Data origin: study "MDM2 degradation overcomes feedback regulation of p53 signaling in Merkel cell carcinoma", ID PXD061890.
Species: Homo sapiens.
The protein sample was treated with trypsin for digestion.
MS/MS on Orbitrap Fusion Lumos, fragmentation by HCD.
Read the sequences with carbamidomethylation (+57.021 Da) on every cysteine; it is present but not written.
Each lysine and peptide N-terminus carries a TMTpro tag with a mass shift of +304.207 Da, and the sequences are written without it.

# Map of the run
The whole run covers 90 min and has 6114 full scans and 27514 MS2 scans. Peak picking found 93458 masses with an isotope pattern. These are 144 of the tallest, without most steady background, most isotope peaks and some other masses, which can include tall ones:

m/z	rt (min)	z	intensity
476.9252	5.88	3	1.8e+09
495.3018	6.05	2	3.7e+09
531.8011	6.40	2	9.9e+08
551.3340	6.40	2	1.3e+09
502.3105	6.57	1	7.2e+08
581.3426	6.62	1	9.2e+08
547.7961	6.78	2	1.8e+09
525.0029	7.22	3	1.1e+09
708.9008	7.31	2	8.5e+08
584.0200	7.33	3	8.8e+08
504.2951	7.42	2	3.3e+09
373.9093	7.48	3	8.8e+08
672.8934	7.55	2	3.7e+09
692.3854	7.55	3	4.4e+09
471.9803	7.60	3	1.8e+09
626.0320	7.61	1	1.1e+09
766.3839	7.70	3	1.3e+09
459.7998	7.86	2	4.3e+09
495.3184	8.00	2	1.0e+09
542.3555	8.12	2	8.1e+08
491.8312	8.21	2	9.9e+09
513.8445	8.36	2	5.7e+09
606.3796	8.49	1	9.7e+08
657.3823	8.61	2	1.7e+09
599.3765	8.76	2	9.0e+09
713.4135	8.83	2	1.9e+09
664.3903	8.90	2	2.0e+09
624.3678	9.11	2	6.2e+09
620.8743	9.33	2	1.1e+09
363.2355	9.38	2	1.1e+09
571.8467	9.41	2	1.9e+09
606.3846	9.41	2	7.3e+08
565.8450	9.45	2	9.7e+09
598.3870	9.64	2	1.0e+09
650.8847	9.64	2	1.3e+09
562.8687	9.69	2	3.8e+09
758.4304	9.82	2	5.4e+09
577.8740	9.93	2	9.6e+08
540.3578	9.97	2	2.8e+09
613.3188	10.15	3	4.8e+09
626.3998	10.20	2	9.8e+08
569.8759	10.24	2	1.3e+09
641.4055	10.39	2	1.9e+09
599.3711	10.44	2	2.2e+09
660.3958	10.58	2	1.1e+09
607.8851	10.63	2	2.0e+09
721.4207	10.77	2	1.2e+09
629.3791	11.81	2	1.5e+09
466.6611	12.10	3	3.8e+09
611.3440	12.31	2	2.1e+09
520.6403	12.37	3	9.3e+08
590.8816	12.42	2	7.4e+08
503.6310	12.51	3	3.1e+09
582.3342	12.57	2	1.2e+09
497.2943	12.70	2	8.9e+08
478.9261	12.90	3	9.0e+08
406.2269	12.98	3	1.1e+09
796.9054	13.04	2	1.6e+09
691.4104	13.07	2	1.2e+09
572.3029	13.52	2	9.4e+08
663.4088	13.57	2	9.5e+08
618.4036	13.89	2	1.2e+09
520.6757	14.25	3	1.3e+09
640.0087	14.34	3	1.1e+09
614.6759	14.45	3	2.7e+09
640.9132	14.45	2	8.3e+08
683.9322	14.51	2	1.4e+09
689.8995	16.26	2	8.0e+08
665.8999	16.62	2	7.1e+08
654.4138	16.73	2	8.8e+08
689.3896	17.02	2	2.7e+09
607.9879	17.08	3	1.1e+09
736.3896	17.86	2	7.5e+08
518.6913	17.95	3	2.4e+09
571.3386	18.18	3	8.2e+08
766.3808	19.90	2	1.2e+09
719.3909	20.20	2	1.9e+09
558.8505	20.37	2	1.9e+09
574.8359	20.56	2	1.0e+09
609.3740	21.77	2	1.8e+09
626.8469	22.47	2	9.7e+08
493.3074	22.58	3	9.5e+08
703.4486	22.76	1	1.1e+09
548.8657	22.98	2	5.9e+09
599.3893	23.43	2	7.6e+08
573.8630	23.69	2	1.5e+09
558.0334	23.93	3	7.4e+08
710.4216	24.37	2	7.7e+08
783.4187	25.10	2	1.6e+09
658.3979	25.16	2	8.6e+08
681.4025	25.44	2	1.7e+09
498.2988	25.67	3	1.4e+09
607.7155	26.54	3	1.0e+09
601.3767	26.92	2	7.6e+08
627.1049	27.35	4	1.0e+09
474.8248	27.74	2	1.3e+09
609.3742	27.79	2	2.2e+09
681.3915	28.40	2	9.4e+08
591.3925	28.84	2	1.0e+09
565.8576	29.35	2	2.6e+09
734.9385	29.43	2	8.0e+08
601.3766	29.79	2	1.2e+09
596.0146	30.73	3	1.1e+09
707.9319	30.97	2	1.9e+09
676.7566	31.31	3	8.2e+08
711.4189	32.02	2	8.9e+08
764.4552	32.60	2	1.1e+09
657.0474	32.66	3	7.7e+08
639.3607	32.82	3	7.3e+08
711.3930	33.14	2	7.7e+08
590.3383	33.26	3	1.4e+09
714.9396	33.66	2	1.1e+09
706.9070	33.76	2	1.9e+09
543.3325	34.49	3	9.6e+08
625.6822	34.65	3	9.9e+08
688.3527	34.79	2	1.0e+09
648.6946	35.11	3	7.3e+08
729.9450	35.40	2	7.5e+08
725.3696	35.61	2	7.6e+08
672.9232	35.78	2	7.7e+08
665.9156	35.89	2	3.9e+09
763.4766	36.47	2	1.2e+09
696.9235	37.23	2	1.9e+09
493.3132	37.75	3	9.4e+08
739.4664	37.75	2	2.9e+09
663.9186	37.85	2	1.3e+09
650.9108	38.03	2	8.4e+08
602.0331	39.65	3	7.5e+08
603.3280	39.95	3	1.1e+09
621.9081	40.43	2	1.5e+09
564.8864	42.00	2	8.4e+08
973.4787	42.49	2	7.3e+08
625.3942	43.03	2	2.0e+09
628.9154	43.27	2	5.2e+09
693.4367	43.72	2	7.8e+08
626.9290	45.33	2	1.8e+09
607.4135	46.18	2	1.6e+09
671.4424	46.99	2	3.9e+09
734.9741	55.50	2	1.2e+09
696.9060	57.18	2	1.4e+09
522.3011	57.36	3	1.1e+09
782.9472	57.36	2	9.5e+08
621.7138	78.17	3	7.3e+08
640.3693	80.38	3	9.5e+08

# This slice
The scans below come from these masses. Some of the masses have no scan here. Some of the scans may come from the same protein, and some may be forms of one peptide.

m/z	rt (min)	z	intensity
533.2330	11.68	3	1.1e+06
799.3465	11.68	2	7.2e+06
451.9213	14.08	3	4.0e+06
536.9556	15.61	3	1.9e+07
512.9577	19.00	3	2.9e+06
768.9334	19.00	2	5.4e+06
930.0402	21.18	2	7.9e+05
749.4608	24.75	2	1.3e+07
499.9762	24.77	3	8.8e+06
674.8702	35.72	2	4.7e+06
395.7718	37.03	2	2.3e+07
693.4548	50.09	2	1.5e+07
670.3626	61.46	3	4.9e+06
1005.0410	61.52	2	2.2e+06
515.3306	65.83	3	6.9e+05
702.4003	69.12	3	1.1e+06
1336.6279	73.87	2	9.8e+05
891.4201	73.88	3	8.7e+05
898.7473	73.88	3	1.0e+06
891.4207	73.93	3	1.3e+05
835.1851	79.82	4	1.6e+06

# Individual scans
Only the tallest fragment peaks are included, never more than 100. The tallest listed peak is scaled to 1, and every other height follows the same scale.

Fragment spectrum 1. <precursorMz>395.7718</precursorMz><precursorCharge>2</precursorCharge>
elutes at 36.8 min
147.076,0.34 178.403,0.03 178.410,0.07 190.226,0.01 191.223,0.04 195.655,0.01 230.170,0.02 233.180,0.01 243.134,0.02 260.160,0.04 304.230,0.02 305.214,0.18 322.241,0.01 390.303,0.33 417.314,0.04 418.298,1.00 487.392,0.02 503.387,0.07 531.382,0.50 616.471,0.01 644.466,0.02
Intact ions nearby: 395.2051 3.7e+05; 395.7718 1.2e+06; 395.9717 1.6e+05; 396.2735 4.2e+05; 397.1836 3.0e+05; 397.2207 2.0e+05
Peptide call: unidentified

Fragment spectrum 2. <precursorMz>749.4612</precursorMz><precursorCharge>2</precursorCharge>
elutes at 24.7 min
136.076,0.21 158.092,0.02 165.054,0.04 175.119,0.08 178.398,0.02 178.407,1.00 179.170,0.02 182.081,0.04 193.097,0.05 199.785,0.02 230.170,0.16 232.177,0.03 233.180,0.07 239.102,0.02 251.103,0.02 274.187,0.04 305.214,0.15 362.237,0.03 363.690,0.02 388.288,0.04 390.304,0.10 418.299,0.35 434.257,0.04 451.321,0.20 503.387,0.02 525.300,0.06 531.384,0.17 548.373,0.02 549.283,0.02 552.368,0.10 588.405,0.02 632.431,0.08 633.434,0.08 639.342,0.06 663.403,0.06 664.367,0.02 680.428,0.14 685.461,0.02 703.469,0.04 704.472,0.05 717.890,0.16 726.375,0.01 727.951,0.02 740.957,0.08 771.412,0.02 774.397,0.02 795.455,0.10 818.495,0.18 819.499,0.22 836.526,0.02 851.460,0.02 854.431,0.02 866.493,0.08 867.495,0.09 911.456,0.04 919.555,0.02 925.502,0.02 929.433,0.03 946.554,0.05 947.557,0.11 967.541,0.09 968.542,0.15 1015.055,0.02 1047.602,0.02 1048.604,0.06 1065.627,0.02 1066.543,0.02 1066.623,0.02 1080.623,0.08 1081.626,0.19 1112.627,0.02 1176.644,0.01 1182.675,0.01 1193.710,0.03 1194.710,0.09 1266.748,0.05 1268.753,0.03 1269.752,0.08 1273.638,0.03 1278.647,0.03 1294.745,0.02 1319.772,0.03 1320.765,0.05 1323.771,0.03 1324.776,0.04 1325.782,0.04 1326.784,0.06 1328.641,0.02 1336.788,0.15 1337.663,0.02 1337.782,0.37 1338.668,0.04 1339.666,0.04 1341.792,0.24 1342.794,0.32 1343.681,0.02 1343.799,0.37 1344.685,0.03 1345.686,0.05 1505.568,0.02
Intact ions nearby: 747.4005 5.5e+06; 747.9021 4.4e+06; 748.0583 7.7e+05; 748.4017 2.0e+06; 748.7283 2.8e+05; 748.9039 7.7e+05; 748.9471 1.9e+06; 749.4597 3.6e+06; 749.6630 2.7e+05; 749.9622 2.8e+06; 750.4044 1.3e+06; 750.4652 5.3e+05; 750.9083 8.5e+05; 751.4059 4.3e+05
Peptide call: LLTADQTK
Conf.: very high
From: Serine/threonine-protein kinase LMTK2 (LMTK2, Q8IWU2)
What each peak is:
| m/z | ion |
|---|---|
| 305.214 | tag ion |
| 390.304 | a1 |
| 418.299 | b1 |
| 451.321 | y1 |
| 503.387 | a2 |
| 531.384 | b2 |
| 552.368 | y2 |
| 632.431 | b3 |
| 663.403 | y3-NH3 |
| 680.428 | y3 |
| 685.461 | b4-H2O |
| 703.469 | b4 |
| 795.455 | y4 |
| 818.495 | b5 |
| 866.493 | y5 |
| 867.495 | y5 M+1 |
| 946.554 | b6 |
| 967.541 | y6 |
| 1047.602 | b7 |
| 1080.623 | y7 |

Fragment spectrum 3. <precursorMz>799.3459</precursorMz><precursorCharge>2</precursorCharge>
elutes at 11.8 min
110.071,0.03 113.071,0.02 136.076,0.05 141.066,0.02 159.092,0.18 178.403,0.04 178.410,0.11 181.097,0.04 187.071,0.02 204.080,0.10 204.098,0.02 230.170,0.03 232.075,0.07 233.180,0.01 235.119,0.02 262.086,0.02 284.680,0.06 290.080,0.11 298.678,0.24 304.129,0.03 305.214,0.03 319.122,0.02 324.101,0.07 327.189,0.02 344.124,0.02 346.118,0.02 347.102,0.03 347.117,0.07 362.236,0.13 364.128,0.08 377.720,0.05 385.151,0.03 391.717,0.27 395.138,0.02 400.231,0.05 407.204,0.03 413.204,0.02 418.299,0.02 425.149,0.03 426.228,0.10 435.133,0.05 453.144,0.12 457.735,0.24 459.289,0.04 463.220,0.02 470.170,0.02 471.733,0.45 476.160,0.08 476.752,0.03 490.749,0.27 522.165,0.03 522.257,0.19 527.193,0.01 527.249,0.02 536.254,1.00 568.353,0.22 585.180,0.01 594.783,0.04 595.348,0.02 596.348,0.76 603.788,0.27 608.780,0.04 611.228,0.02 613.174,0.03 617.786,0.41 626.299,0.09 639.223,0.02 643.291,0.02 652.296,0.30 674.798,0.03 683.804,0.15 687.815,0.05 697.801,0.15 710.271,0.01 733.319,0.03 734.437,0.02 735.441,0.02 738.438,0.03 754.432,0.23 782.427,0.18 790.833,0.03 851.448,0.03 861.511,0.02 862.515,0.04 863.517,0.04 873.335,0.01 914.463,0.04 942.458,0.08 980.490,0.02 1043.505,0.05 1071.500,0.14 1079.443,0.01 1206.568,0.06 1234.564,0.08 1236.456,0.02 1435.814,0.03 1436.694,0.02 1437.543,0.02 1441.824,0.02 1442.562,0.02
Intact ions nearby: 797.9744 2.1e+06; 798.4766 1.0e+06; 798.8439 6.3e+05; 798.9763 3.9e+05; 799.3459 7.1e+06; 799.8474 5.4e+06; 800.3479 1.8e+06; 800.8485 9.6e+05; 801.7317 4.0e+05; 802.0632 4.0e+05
Peptide call: GPHWCEYCAN
Conf.: very high
From: N-chimaerin (CHN1, P15882) (or a close relative)
What each peak is:
| m/z | ion |
|---|---|
| 110.071 | imm. H |
| 136.076 | imm. Y |
| 159.092 | imm. W |
| 187.071 | y2-NH3 |
| 204.080 | int CA-CO |
| 204.098 | y2 |
| 232.075 | int CA |
| 235.119 | int PH |
| 262.086 | int CE-CO |
| 290.080 | int CE |
| 305.214 | tag ion |
| 319.122 | int WC-CO |
| 324.101 | int YC |
| 346.118 | y3-H2O |
| 347.102 | y3-NH3 |
| 347.117 | int WC |
| 362.236 | b1 |
| 364.128 | y3 |
| 395.138 | int YCA |
| 435.133 | int CEY-H2O |
| 453.144 | int CEY |
| 459.289 | b2 |
| 471.733 | b5^2 |
| 476.160 | int WCE |
| 527.193 | y4 |
| 527.249 | b6-H2O^2 |
| 536.254 | b6^2 |
| 568.353 | a3 |
| 596.348 | b3 |
| 608.780 | b7-H2O^2 |
| 613.174 | int CEYC |
| 617.786 | b7^2 |
| 639.223 | int WCEY |
| 697.801 | b8^2 |
| 710.271 | int PHWCE |
| 733.319 | b9^2 |
| 754.432 | a4 |
| 782.427 | b4 |
| 790.833 | precursor-NH3^2 |
| 873.335 | int PHWCEY |
| 914.463 | a5 |
| 942.458 | b5 |
| 1043.505 | a6 |
| 1071.500 | b6 |
| 1206.568 | a7 |
| 1234.564 | b7 |
| 1236.456 | y9 |

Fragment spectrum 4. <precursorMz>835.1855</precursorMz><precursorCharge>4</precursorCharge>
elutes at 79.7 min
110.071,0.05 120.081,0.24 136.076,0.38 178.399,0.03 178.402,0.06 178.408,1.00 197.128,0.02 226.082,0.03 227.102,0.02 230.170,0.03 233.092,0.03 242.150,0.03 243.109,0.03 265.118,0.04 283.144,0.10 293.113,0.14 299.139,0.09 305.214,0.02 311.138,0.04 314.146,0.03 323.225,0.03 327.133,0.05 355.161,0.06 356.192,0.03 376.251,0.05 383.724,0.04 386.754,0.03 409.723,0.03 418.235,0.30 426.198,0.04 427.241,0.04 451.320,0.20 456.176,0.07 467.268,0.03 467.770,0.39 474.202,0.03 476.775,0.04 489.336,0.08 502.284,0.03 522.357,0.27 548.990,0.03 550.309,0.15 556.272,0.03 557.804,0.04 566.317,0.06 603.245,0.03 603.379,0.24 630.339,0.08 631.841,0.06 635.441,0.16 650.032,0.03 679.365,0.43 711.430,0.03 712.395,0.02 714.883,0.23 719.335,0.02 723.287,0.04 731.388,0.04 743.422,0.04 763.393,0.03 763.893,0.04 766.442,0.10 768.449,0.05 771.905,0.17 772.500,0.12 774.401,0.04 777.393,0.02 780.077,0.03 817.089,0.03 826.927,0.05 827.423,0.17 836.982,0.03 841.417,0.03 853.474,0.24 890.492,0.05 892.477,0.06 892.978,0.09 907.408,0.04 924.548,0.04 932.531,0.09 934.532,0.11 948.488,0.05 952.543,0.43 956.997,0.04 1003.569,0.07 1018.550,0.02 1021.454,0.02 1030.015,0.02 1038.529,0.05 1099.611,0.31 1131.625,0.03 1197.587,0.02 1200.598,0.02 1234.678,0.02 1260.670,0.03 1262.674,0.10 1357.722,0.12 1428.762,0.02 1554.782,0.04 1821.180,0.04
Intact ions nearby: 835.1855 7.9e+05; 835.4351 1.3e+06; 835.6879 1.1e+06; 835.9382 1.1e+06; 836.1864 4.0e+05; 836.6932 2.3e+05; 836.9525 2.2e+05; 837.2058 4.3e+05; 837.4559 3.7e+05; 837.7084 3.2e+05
Peptide call: ALNYSVFYYEIQNAPEQACHLAK
Conf.: very high
From: 14-3-3 protein gamma (YWHAG, P61981)
What each peak is:
| m/z | ion |
|---|---|
| 110.071 | imm. H |
| 120.081 | imm. F |
| 136.076 | imm. Y |
| 227.102 | int PE |
| 242.150 | int IQ |
| 243.109 | int QN |
| 265.118 | int YE-CO |
| 283.144 | int FY-CO |
| 293.113 | int YE |
| 299.139 | int YY-CO |
| 305.214 | tag ion |
| 311.138 | int FY |
| 314.146 | int QNA |
| 327.133 | int YY |
| 355.161 | int PEQ |
| 356.192 | int IQN |
| 376.251 | b1 |
| 386.754 | y4^2 |
| 426.198 | int APEQ |
| 451.320 | y1 |
| 456.176 | int YYE |
| 474.202 | int FYY |
| 489.336 | b2 |
| 502.284 | y6^2 |
| 522.357 | y2 |
| 557.804 | y7-NH3^2 |
| 566.317 | y7^2 |
| 603.245 | int FYYE |
| 603.379 | b3 |
| 635.441 | y3 |
| 679.365 | y9^2 |
| 714.883 | y10^2 |
| 723.287 | int PEQACH |
| 763.393 | y11-NH3^2 |
| 763.893 | y11-NH3^2 M+1 |
| 766.442 | b4 |
| 771.905 | y11^2 |
| 772.500 | y4 |
| 826.927 | y12-H2O^2 |
| 827.423 | y12-NH3^2 |
| 853.474 | b5 |
| 892.477 | y13^2 |
| 892.978 | y13^2 M+1 |
| 924.548 | a6 |
| 932.531 | y5 |
| 934.532 | b6-H2O |
| 948.488 | y14-NH3^2 |
| 952.543 | b6 |
| 956.997 | y14^2 |
| 1003.569 | y6 |
| 1030.015 | y15-NH3^2 |
| 1038.529 | y15^2 |
| 1099.611 | b7 |
| 1131.625 | y7 |
| 1234.678 | a8 |
| 1260.670 | y8 |
| 1262.674 | b8 |
| 1357.722 | y9 |
| 1428.762 | y10 |
| 1554.782 | b10 |

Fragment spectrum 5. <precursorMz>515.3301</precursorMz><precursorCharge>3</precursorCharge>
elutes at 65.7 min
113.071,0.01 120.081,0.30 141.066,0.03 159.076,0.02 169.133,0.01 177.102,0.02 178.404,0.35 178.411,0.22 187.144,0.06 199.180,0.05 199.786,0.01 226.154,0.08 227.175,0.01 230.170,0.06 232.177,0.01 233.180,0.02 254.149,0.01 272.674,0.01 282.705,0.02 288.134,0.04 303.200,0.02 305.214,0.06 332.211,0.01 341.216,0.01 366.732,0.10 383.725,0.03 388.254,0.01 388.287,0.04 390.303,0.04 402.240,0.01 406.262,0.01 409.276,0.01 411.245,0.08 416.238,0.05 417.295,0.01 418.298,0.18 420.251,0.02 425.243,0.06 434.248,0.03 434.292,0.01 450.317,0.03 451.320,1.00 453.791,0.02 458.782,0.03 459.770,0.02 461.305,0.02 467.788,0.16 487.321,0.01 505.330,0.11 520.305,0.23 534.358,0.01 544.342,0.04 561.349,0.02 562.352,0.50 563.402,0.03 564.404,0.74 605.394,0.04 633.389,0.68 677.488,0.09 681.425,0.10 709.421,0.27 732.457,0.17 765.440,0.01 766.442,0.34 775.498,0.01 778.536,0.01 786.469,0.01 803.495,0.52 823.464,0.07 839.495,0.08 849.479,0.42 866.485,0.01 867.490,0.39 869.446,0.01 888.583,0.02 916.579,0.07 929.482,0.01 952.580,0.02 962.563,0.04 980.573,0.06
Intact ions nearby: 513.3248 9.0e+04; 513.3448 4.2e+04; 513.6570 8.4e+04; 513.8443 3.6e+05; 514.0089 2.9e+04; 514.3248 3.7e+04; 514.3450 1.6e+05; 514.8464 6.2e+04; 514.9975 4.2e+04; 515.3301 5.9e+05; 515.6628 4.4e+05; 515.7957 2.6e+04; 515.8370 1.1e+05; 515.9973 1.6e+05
Peptide call: ISGFGTLLK
Conf.: very high
From: Zinc finger protein 518A (ZNF518A, Q6AHZ1)
What each peak is:
| m/z | ion |
|---|---|
| 120.081 | imm. F |
| 141.066 | int GT-H2O |
| 159.076 | int GT |
| 199.180 | int LL-CO |
| 227.175 | int LL |
| 282.705 | y2^2 |
| 305.214 | tag ion |
| 390.303 | a1 |
| 409.276 | y5-H2O^2 |
| 418.298 | b1 |
| 434.292 | y1-NH3 |
| 451.320 | y1 |
| 487.321 | b2-H2O |
| 505.330 | b2 |
| 534.358 | a3 |
| 544.342 | b3-H2O |
| 562.352 | b3 |
| 564.404 | y2 |
| 677.488 | y3 |
| 681.425 | a4 |
| 709.421 | b4 |
| 766.442 | b5 |
| 778.536 | y4 |
| 839.495 | a6 |
| 849.479 | b6-H2O |
| 867.490 | b6 |
| 952.580 | a7 |
| 962.563 | b7-H2O |
| 980.573 | b7 |

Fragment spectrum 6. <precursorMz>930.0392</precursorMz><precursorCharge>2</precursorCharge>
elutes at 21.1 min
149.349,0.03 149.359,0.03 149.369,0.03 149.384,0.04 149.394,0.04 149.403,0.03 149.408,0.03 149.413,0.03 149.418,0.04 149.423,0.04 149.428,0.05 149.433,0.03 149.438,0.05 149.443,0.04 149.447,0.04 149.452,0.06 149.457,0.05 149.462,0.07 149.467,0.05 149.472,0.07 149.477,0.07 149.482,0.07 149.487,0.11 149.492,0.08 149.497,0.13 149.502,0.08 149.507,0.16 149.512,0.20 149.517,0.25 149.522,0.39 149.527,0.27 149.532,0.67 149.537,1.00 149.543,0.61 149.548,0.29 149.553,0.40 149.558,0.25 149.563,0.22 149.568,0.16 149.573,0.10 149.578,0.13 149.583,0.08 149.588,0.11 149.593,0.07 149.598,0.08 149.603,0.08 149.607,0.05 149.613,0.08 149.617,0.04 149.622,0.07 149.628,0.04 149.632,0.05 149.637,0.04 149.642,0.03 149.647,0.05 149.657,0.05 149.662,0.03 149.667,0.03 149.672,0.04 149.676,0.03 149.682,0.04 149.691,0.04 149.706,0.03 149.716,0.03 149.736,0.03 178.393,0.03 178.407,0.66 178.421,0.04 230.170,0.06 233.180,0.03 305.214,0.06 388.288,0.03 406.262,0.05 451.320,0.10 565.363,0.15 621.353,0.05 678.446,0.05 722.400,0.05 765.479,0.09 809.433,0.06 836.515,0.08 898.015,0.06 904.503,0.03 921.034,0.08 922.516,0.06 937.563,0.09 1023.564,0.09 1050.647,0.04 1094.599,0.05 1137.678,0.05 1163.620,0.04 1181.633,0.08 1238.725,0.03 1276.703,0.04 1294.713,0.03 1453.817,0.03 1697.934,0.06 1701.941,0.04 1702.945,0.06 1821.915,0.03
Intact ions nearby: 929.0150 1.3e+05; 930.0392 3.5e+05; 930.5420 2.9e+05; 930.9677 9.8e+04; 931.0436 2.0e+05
Peptide call: TSQTSLTASINK
Conf.: high
From: Soluble lamin-associated protein of 75 kDa (FAM169A, Q9Y6X4)
What each peak is:
| m/z | ion |
|---|---|
| 305.214 | tag ion |
| 406.262 | b1 |
| 451.320 | y1 |
| 565.363 | y2 |
| 621.353 | b3 |
| 678.446 | y3 |
| 722.400 | b4 |
| 765.479 | y4 |
| 809.433 | b5 |
| 836.515 | y5 |
| 904.503 | b6-H2O |
| 921.034 | precursor-H2O^2 |
| 922.516 | b6 |
| 937.563 | y6 |
| 1023.564 | b7 |
| 1050.647 | y7 |
| 1094.599 | b8 |
| 1137.678 | y8 |
| 1163.620 | b9-H2O |
| 1181.633 | b9 |
| 1238.725 | y9 |
| 1276.703 | b10-H2O |
| 1294.713 | b10 |
| 1453.817 | y11 |

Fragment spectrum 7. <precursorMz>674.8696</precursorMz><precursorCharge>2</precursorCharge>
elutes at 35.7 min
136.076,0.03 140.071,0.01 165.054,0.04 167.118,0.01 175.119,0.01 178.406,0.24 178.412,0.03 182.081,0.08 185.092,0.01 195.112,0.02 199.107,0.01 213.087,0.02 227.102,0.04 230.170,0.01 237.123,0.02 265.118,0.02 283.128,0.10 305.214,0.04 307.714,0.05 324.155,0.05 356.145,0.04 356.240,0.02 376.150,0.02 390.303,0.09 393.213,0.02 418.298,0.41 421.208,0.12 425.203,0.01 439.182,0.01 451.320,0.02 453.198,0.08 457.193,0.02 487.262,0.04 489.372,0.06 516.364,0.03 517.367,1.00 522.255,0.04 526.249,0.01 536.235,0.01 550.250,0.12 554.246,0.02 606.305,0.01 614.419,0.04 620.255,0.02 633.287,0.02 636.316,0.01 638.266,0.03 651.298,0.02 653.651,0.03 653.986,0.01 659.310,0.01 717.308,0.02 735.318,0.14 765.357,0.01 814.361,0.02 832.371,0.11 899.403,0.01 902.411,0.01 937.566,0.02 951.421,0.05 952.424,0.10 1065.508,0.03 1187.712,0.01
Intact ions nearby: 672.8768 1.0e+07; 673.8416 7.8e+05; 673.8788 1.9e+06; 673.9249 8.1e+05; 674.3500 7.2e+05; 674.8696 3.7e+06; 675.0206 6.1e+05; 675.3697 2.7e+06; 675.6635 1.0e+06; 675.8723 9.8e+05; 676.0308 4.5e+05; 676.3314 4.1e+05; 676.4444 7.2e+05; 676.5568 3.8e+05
Peptide call: LVPPPEETY
Conf.: very high
From: Atypical kinase COQ8A, mitochondrial (COQ8A, Q8NI60)
What each peak is:
| m/z | ion |
|---|---|
| 136.076 | imm. Y |
| 167.118 | int PP-CO |
| 182.081 | y1 |
| 195.112 | int PP |
| 199.107 | int PE-CO |
| 227.102 | int PE |
| 265.118 | y2-H2O |
| 283.128 | y2 |
| 305.214 | tag ion |
| 324.155 | int PPE |
| 356.145 | int PEE |
| 390.303 | a1 |
| 418.298 | b1 |
| 421.208 | int PPPE |
| 453.198 | int PPEE |
| 457.193 | int PEET |
| 489.372 | a2 |
| 517.367 | b2 |
| 550.250 | int PPPEE |
| 554.246 | int PPEET |
| 614.419 | b3 |
| 620.255 | y5-H2O |
| 638.266 | y5 |
| 651.298 | int PPPEET |
| 717.308 | y6-H2O |
| 735.318 | y6 |
| 814.361 | y7-H2O |
| 832.371 | y7 |
| 937.566 | b6 |

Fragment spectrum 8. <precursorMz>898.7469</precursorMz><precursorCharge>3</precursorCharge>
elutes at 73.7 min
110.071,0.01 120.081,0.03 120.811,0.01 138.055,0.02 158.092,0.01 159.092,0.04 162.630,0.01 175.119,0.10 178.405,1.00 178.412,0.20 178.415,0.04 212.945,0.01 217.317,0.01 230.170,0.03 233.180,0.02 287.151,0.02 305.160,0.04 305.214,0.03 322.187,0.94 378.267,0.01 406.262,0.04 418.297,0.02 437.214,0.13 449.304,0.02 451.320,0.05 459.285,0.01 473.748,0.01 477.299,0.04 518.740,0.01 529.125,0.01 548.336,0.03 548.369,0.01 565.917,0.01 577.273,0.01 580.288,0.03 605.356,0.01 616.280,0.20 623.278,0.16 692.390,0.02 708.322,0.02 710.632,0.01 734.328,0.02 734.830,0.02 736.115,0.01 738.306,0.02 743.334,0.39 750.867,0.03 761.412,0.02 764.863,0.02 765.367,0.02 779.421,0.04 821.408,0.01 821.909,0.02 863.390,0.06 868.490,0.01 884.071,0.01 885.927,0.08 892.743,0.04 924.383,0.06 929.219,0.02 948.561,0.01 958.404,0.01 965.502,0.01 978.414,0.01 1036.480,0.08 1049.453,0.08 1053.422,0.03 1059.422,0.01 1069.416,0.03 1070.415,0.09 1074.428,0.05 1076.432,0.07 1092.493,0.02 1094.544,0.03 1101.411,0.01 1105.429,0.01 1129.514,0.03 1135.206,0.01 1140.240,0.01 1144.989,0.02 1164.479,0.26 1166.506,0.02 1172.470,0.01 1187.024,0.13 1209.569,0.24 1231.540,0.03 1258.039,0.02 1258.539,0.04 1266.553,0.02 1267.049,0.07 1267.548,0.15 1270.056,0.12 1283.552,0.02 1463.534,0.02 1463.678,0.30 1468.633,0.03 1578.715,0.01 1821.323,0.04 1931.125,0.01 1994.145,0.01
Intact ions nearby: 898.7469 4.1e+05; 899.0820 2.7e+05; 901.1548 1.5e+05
Peptide call: TAAGSSWEDPSLLEWDADDFR with a sodium ion in place of a proton (+21.982 Da); the site is not settled
Conf.: high
From: RNA-binding protein 42 (RBM42, Q9BTD8)
What each peak is:
| m/z | ion |
|---|---|
| 120.081 | imm. F |
| 158.092 | y1-NH3 |
| 159.092 | imm. W |
| 175.119 | y1 |
| 305.160 | y2-NH3 |
| 305.214 | tag ion |
| 322.187 | y2 |
| 378.267 | a1 |
| 406.262 | b1 |
| 437.214 | y3 |
| 449.304 | a2 |
| 459.285 | b2-H2O |
| 477.299 | b2 |
| 548.336 | b3 |
| 605.356 | b4 |
| 623.278 | y5 |
| 692.390 | b5 |
| 738.306 | y6 |
| 761.412 | b6-H2O |
| 779.421 | b6 |
| 892.743 | precursor-H2O^3 |
| 924.383 | y7 |
| 958.404 | y15^2 |
| 965.502 | b7 |
| 1053.422 | y8 |
| 1094.544 | b8 |
| 1144.989 | y20^2 |
| 1166.506 | y9 |
| 1231.540 | b9 |
| 1463.678 | y12 |

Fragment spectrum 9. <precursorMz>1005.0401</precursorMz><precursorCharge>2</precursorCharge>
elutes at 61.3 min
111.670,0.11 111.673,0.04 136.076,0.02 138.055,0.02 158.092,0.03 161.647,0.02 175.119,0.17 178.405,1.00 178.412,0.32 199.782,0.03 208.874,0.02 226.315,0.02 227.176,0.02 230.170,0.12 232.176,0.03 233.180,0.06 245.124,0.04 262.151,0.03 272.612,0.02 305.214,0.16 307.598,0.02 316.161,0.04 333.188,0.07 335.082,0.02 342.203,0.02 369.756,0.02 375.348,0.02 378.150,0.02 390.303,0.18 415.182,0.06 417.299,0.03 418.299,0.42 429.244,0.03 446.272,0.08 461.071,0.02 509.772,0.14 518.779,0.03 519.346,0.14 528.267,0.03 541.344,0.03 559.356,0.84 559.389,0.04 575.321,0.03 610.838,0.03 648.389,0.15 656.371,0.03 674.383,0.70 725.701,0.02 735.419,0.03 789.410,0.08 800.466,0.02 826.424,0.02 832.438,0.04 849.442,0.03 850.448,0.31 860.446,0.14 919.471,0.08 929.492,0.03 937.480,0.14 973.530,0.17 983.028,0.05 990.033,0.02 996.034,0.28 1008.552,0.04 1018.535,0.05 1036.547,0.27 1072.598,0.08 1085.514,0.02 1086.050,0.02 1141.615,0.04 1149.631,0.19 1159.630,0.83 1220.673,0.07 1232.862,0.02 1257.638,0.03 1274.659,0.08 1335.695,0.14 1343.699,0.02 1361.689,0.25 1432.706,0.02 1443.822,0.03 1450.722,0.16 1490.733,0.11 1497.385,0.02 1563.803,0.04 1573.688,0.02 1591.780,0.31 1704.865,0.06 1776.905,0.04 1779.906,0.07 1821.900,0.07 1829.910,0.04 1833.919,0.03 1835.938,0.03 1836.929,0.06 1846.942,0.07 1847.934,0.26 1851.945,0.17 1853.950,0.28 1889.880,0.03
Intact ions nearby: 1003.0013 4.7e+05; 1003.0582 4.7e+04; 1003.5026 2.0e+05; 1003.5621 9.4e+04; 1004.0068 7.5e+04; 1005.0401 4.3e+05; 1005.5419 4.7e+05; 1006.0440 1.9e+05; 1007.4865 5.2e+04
Peptide call: LTESDSVLADDILASR
Conf.: very high
From: Serine/threonine-protein kinase LMTK2 (LMTK2, Q8IWU2)
What each peak is:
| m/z | ion |
|---|---|
| 158.092 | y1-NH3 |
| 175.119 | y1 |
| 227.176 | int IL |
| 245.124 | y2-NH3 |
| 262.151 | y2 |
| 305.214 | tag ion |
| 316.161 | y3-NH3 |
| 333.188 | y3 |
| 342.203 | int DIL |
| 390.303 | a1 |
| 415.182 | int LADD |
| 418.299 | b1 |
| 429.244 | y4-NH3 |
| 446.272 | y4 |
| 519.346 | b2 |
| 541.344 | y5-H2O |
| 559.356 | y5 |
| 648.389 | b3 |
| 656.371 | y6-H2O |
| 674.383 | y6 |
| 735.419 | b4 |
| 789.410 | y7 |
| 832.438 | b5-H2O |
| 850.448 | b5 |
| 860.446 | y8 |
| 919.471 | b6-H2O |
| 937.480 | b6 |
| 973.530 | y9 |
| 996.034 | precursor-H2O^2 |
| 1008.552 | a7 |
| 1018.535 | b7-H2O |
| 1036.547 | b7 |
| 1072.598 | y10 |
| 1141.615 | y11-H2O |
| 1149.631 | b8 |
| 1159.630 | y11 |
| 1220.673 | b9 |
| 1257.638 | y12-NH3 |
| 1274.659 | y12 |
| 1335.695 | b10 |
| 1361.689 | y13 |
| 1432.706 | b11-H2O |
| 1450.722 | b11 |
| 1490.733 | y14 |
| 1563.803 | b12 |
| 1591.780 | y15 |

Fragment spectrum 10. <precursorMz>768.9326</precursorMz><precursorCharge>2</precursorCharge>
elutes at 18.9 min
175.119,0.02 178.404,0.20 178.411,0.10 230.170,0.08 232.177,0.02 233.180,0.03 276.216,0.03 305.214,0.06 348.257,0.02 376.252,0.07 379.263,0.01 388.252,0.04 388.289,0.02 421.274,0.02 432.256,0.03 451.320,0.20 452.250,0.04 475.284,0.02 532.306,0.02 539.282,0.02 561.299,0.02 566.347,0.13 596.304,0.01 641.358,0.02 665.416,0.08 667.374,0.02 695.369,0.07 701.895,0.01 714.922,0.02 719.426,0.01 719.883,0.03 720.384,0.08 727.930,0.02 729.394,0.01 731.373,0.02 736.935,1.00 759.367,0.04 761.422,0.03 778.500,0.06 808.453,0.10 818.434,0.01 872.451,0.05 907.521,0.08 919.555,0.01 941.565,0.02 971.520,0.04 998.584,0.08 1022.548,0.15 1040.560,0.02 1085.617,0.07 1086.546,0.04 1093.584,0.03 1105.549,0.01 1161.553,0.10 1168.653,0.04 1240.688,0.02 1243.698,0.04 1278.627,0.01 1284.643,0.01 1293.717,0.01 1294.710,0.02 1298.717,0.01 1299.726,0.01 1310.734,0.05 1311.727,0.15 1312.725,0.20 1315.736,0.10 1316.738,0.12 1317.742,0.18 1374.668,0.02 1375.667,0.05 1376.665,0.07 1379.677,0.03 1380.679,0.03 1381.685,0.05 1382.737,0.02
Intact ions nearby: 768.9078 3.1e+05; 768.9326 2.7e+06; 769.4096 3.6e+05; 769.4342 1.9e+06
Peptide call: M[+15.9949]SGYLVDK
Conf.: very high
From: Leukocyte receptor cluster member 8 (LENG8, Q96PV6)
What each peak is:
| m/z | ion |
|---|---|
| 305.214 | tag ion |
| 451.320 | y1 |
| 452.250 | b1 |
| 475.284 | b2-CH4SO |
| 532.306 | b3-CH4SO |
| 539.282 | b2 |
| 566.347 | y2 |
| 596.304 | b3 |
| 665.416 | y3 |
| 695.369 | b4-CH4SO |
| 731.373 | a4 |
| 736.935 | precursor-CH4SO^2 |
| 759.367 | b4 |
| 778.500 | y4 |
| 808.453 | b5-CH4SO |
| 872.451 | b5 |
| 907.521 | b6-CH4SO |
| 941.565 | y5 |
| 971.520 | b6 |
| 998.584 | y6 |
| 1022.548 | b7-CH4SO |
| 1085.617 | y7 |
| 1086.546 | b7 |

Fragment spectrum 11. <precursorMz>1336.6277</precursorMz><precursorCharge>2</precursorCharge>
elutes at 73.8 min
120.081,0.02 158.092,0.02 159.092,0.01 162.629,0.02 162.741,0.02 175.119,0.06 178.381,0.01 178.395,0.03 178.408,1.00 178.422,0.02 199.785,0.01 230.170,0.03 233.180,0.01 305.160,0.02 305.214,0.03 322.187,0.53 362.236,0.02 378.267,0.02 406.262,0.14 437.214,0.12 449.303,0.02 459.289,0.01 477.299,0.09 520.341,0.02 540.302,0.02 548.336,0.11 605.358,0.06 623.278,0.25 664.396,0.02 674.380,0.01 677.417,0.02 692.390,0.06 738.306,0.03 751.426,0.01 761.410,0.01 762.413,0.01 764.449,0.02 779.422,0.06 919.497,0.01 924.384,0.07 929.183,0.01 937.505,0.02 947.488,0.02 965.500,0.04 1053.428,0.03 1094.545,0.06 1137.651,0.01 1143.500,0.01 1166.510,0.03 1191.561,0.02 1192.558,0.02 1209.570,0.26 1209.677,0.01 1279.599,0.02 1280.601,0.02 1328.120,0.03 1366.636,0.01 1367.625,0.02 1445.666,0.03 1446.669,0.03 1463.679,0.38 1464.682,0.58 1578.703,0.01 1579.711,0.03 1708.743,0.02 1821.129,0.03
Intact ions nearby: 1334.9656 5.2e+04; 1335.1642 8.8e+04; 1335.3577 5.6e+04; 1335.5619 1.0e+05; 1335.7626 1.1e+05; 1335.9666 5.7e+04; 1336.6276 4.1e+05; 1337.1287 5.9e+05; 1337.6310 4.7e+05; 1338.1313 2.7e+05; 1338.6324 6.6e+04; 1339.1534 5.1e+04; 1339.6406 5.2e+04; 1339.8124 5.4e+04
Compared with scan 8, the neutral mass is about 21.98 Da lighter. Shared peaks include that scan's y2, y3, y5, y6, y7, y8, y9 and y12. Shifted by that mass: that scan's b9 to 1209.570.
Peptide call: TAAGSSWEDPSLLEWDADDFR
Conf.: very high
From: RNA-binding protein 42 (RBM42, Q9BTD8)
What each peak is:
| m/z | ion |
|---|---|
| 120.081 | imm. F |
| 158.092 | y1-NH3 |
| 159.092 | imm. W |
| 175.119 | y1 |
| 305.160 | y2-NH3 |
| 305.214 | tag ion |
| 322.187 | y2 |
| 378.267 | a1 |
| 406.262 | b1 |
| 437.214 | y3 |
| 449.303 | a2 |
| 459.289 | b2-H2O |
| 477.299 | b2 |
| 520.341 | a3 |
| 540.302 | int PSLLE |
| 548.336 | b3 |
| 605.358 | b4 |
| 623.278 | y5 |
| 664.396 | a5 |
| 674.380 | b5-H2O |
| 692.390 | b5 |
| 738.306 | y6 |
| 751.426 | a6 |
| 761.410 | b6-H2O |
| 779.422 | b6 |
| 924.384 | y7 |
| 937.505 | a7 |
| 947.488 | b7-H2O |
| 965.500 | b7 |
| 1053.428 | y8 |
| 1094.545 | b8 |
| 1166.510 | y9 |
| 1191.561 | b9-H2O |
| 1192.558 | b9-H2O M+1 |
| 1209.570 | b9 |
| 1279.599 | y10 |
| 1280.601 | y10 M+1 |
| 1328.120 | precursor-NH3^2 |
| 1366.636 | y11 |
| 1445.666 | y12-H2O |
| 1446.669 | y12-H2O M+1 |
| 1463.679 | y12 |
| 1464.682 | y12 M+1 |
| 1578.703 | y13 |

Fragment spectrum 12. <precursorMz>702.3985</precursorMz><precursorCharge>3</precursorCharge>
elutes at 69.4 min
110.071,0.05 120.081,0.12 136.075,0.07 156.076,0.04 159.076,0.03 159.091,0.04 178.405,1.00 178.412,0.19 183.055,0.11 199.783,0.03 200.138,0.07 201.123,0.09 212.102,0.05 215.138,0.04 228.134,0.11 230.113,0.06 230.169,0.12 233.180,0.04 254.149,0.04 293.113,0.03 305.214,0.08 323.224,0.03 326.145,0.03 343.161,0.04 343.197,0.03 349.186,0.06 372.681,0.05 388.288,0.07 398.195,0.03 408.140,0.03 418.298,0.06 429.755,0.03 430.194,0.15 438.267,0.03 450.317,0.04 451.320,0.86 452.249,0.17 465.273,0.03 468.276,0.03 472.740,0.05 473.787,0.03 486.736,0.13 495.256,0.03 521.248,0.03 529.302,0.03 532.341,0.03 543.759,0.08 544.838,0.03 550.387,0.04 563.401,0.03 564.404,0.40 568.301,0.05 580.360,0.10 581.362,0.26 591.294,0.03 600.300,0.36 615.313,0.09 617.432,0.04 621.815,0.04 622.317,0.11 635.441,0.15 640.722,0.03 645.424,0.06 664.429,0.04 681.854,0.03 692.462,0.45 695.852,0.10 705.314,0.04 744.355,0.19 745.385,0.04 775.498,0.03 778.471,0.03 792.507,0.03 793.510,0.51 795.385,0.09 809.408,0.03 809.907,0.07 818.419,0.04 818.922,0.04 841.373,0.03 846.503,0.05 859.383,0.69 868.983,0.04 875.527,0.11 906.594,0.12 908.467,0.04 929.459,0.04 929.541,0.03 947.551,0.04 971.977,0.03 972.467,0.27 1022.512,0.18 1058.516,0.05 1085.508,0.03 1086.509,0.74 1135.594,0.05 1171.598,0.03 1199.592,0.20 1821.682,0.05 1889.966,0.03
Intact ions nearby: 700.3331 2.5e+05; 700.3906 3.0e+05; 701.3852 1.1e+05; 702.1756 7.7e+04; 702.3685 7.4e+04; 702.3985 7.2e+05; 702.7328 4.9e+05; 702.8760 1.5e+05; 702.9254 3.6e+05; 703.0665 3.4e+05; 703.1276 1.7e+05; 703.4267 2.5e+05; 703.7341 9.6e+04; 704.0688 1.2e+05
Peptide call: M[+15.9949]YEDINIITGALK
Conf.: very high
From: N-chimaerin (CHN1, P15882)
What each peak is:
| m/z | ion |
|---|---|
| 136.075 | imm. Y |
| 159.076 | int TG |
| 200.138 | int IN-CO |
| 212.102 | int TGA-H2O |
| 215.138 | int IT |
| 228.134 | int IN |
| 230.113 | int TGA |
| 293.113 | int YE |
| 305.214 | tag ion |
| 343.161 | int DIN |
| 343.197 | int ITGA |
| 408.140 | int YED |
| 451.320 | y1 |
| 452.249 | b1 |
| 564.404 | y2 |
| 615.313 | b2 |
| 617.432 | y3-H2O |
| 635.441 | y3 |
| 692.462 | y4 |
| 744.355 | b3 |
| 775.498 | y5-H2O |
| 793.510 | y5 |
| 795.385 | b4-CH4SO |
| 841.373 | b4-H2O |
| 859.383 | b4 |
| 906.594 | y6 |
| 908.467 | b5-CH4SO |
| 972.467 | b5 |
| 1022.512 | b6-CH4SO |
| 1058.516 | a6 |
| 1086.509 | b6 |
| 1135.594 | b7-CH4SO |
| 1171.598 | a7 |
| 1199.592 | b7 |

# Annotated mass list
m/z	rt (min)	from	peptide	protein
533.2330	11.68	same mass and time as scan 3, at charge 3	GPHWCEYCAN	CHN1 (or a close relative)
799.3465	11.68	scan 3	GPHWCEYCAN	CHN1 (or a close relative)
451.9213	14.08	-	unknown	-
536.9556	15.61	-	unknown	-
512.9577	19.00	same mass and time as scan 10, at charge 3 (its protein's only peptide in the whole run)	M[+15.9949]SGYLVDK	LENG8 (rests on one peptide)
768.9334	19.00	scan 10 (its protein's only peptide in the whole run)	M[+15.9949]SGYLVDK	LENG8 (rests on one peptide)
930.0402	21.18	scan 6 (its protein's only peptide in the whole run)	TSQTSLTASINK	FAM169A (rests on one peptide)
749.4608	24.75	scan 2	LLTADQTK	LMTK2
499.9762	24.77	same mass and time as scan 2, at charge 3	LLTADQTK	LMTK2
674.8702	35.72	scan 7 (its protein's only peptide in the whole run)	LVPPPEETY	COQ8A (rests on one peptide)
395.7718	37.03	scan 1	unknown	-
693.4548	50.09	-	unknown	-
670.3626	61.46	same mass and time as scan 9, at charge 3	LTESDSVLADDILASR	LMTK2
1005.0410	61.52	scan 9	LTESDSVLADDILASR	LMTK2
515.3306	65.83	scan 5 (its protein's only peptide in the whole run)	ISGFGTLLK	ZNF518A (rests on one peptide)
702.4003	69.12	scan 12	M[+15.9949]YEDINIITGALK	CHN1
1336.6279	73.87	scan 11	TAAGSSWEDPSLLEWDADDFR	RBM42
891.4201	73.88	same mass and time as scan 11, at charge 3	TAAGSSWEDPSLLEWDADDFR	RBM42
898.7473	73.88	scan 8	TAAGSSWEDPSLLEWDADDFR plus a sodium ion in place of a proton (+21.982 Da), site not determined	RBM42
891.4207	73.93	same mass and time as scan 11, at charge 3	TAAGSSWEDPSLLEWDADDFR	RBM42
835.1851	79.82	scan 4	ALNYSVFYYEIQNAPEQACHLAK	YWHAG

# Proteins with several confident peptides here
- Scans 2 and 9: 2 peptides of Serine/threonine-protein kinase LMTK2 (LMTK2, Q8IWU2). These scans cover residues 321-328 and 896-911 of its 1503 residues.
- Scans 3 and 12: 2 peptides of N-chimaerin (CHN1, P15882). These scans cover residues 215-224 and 332-344 of its 459 residues. 1 of the peptides could also come from a close relative.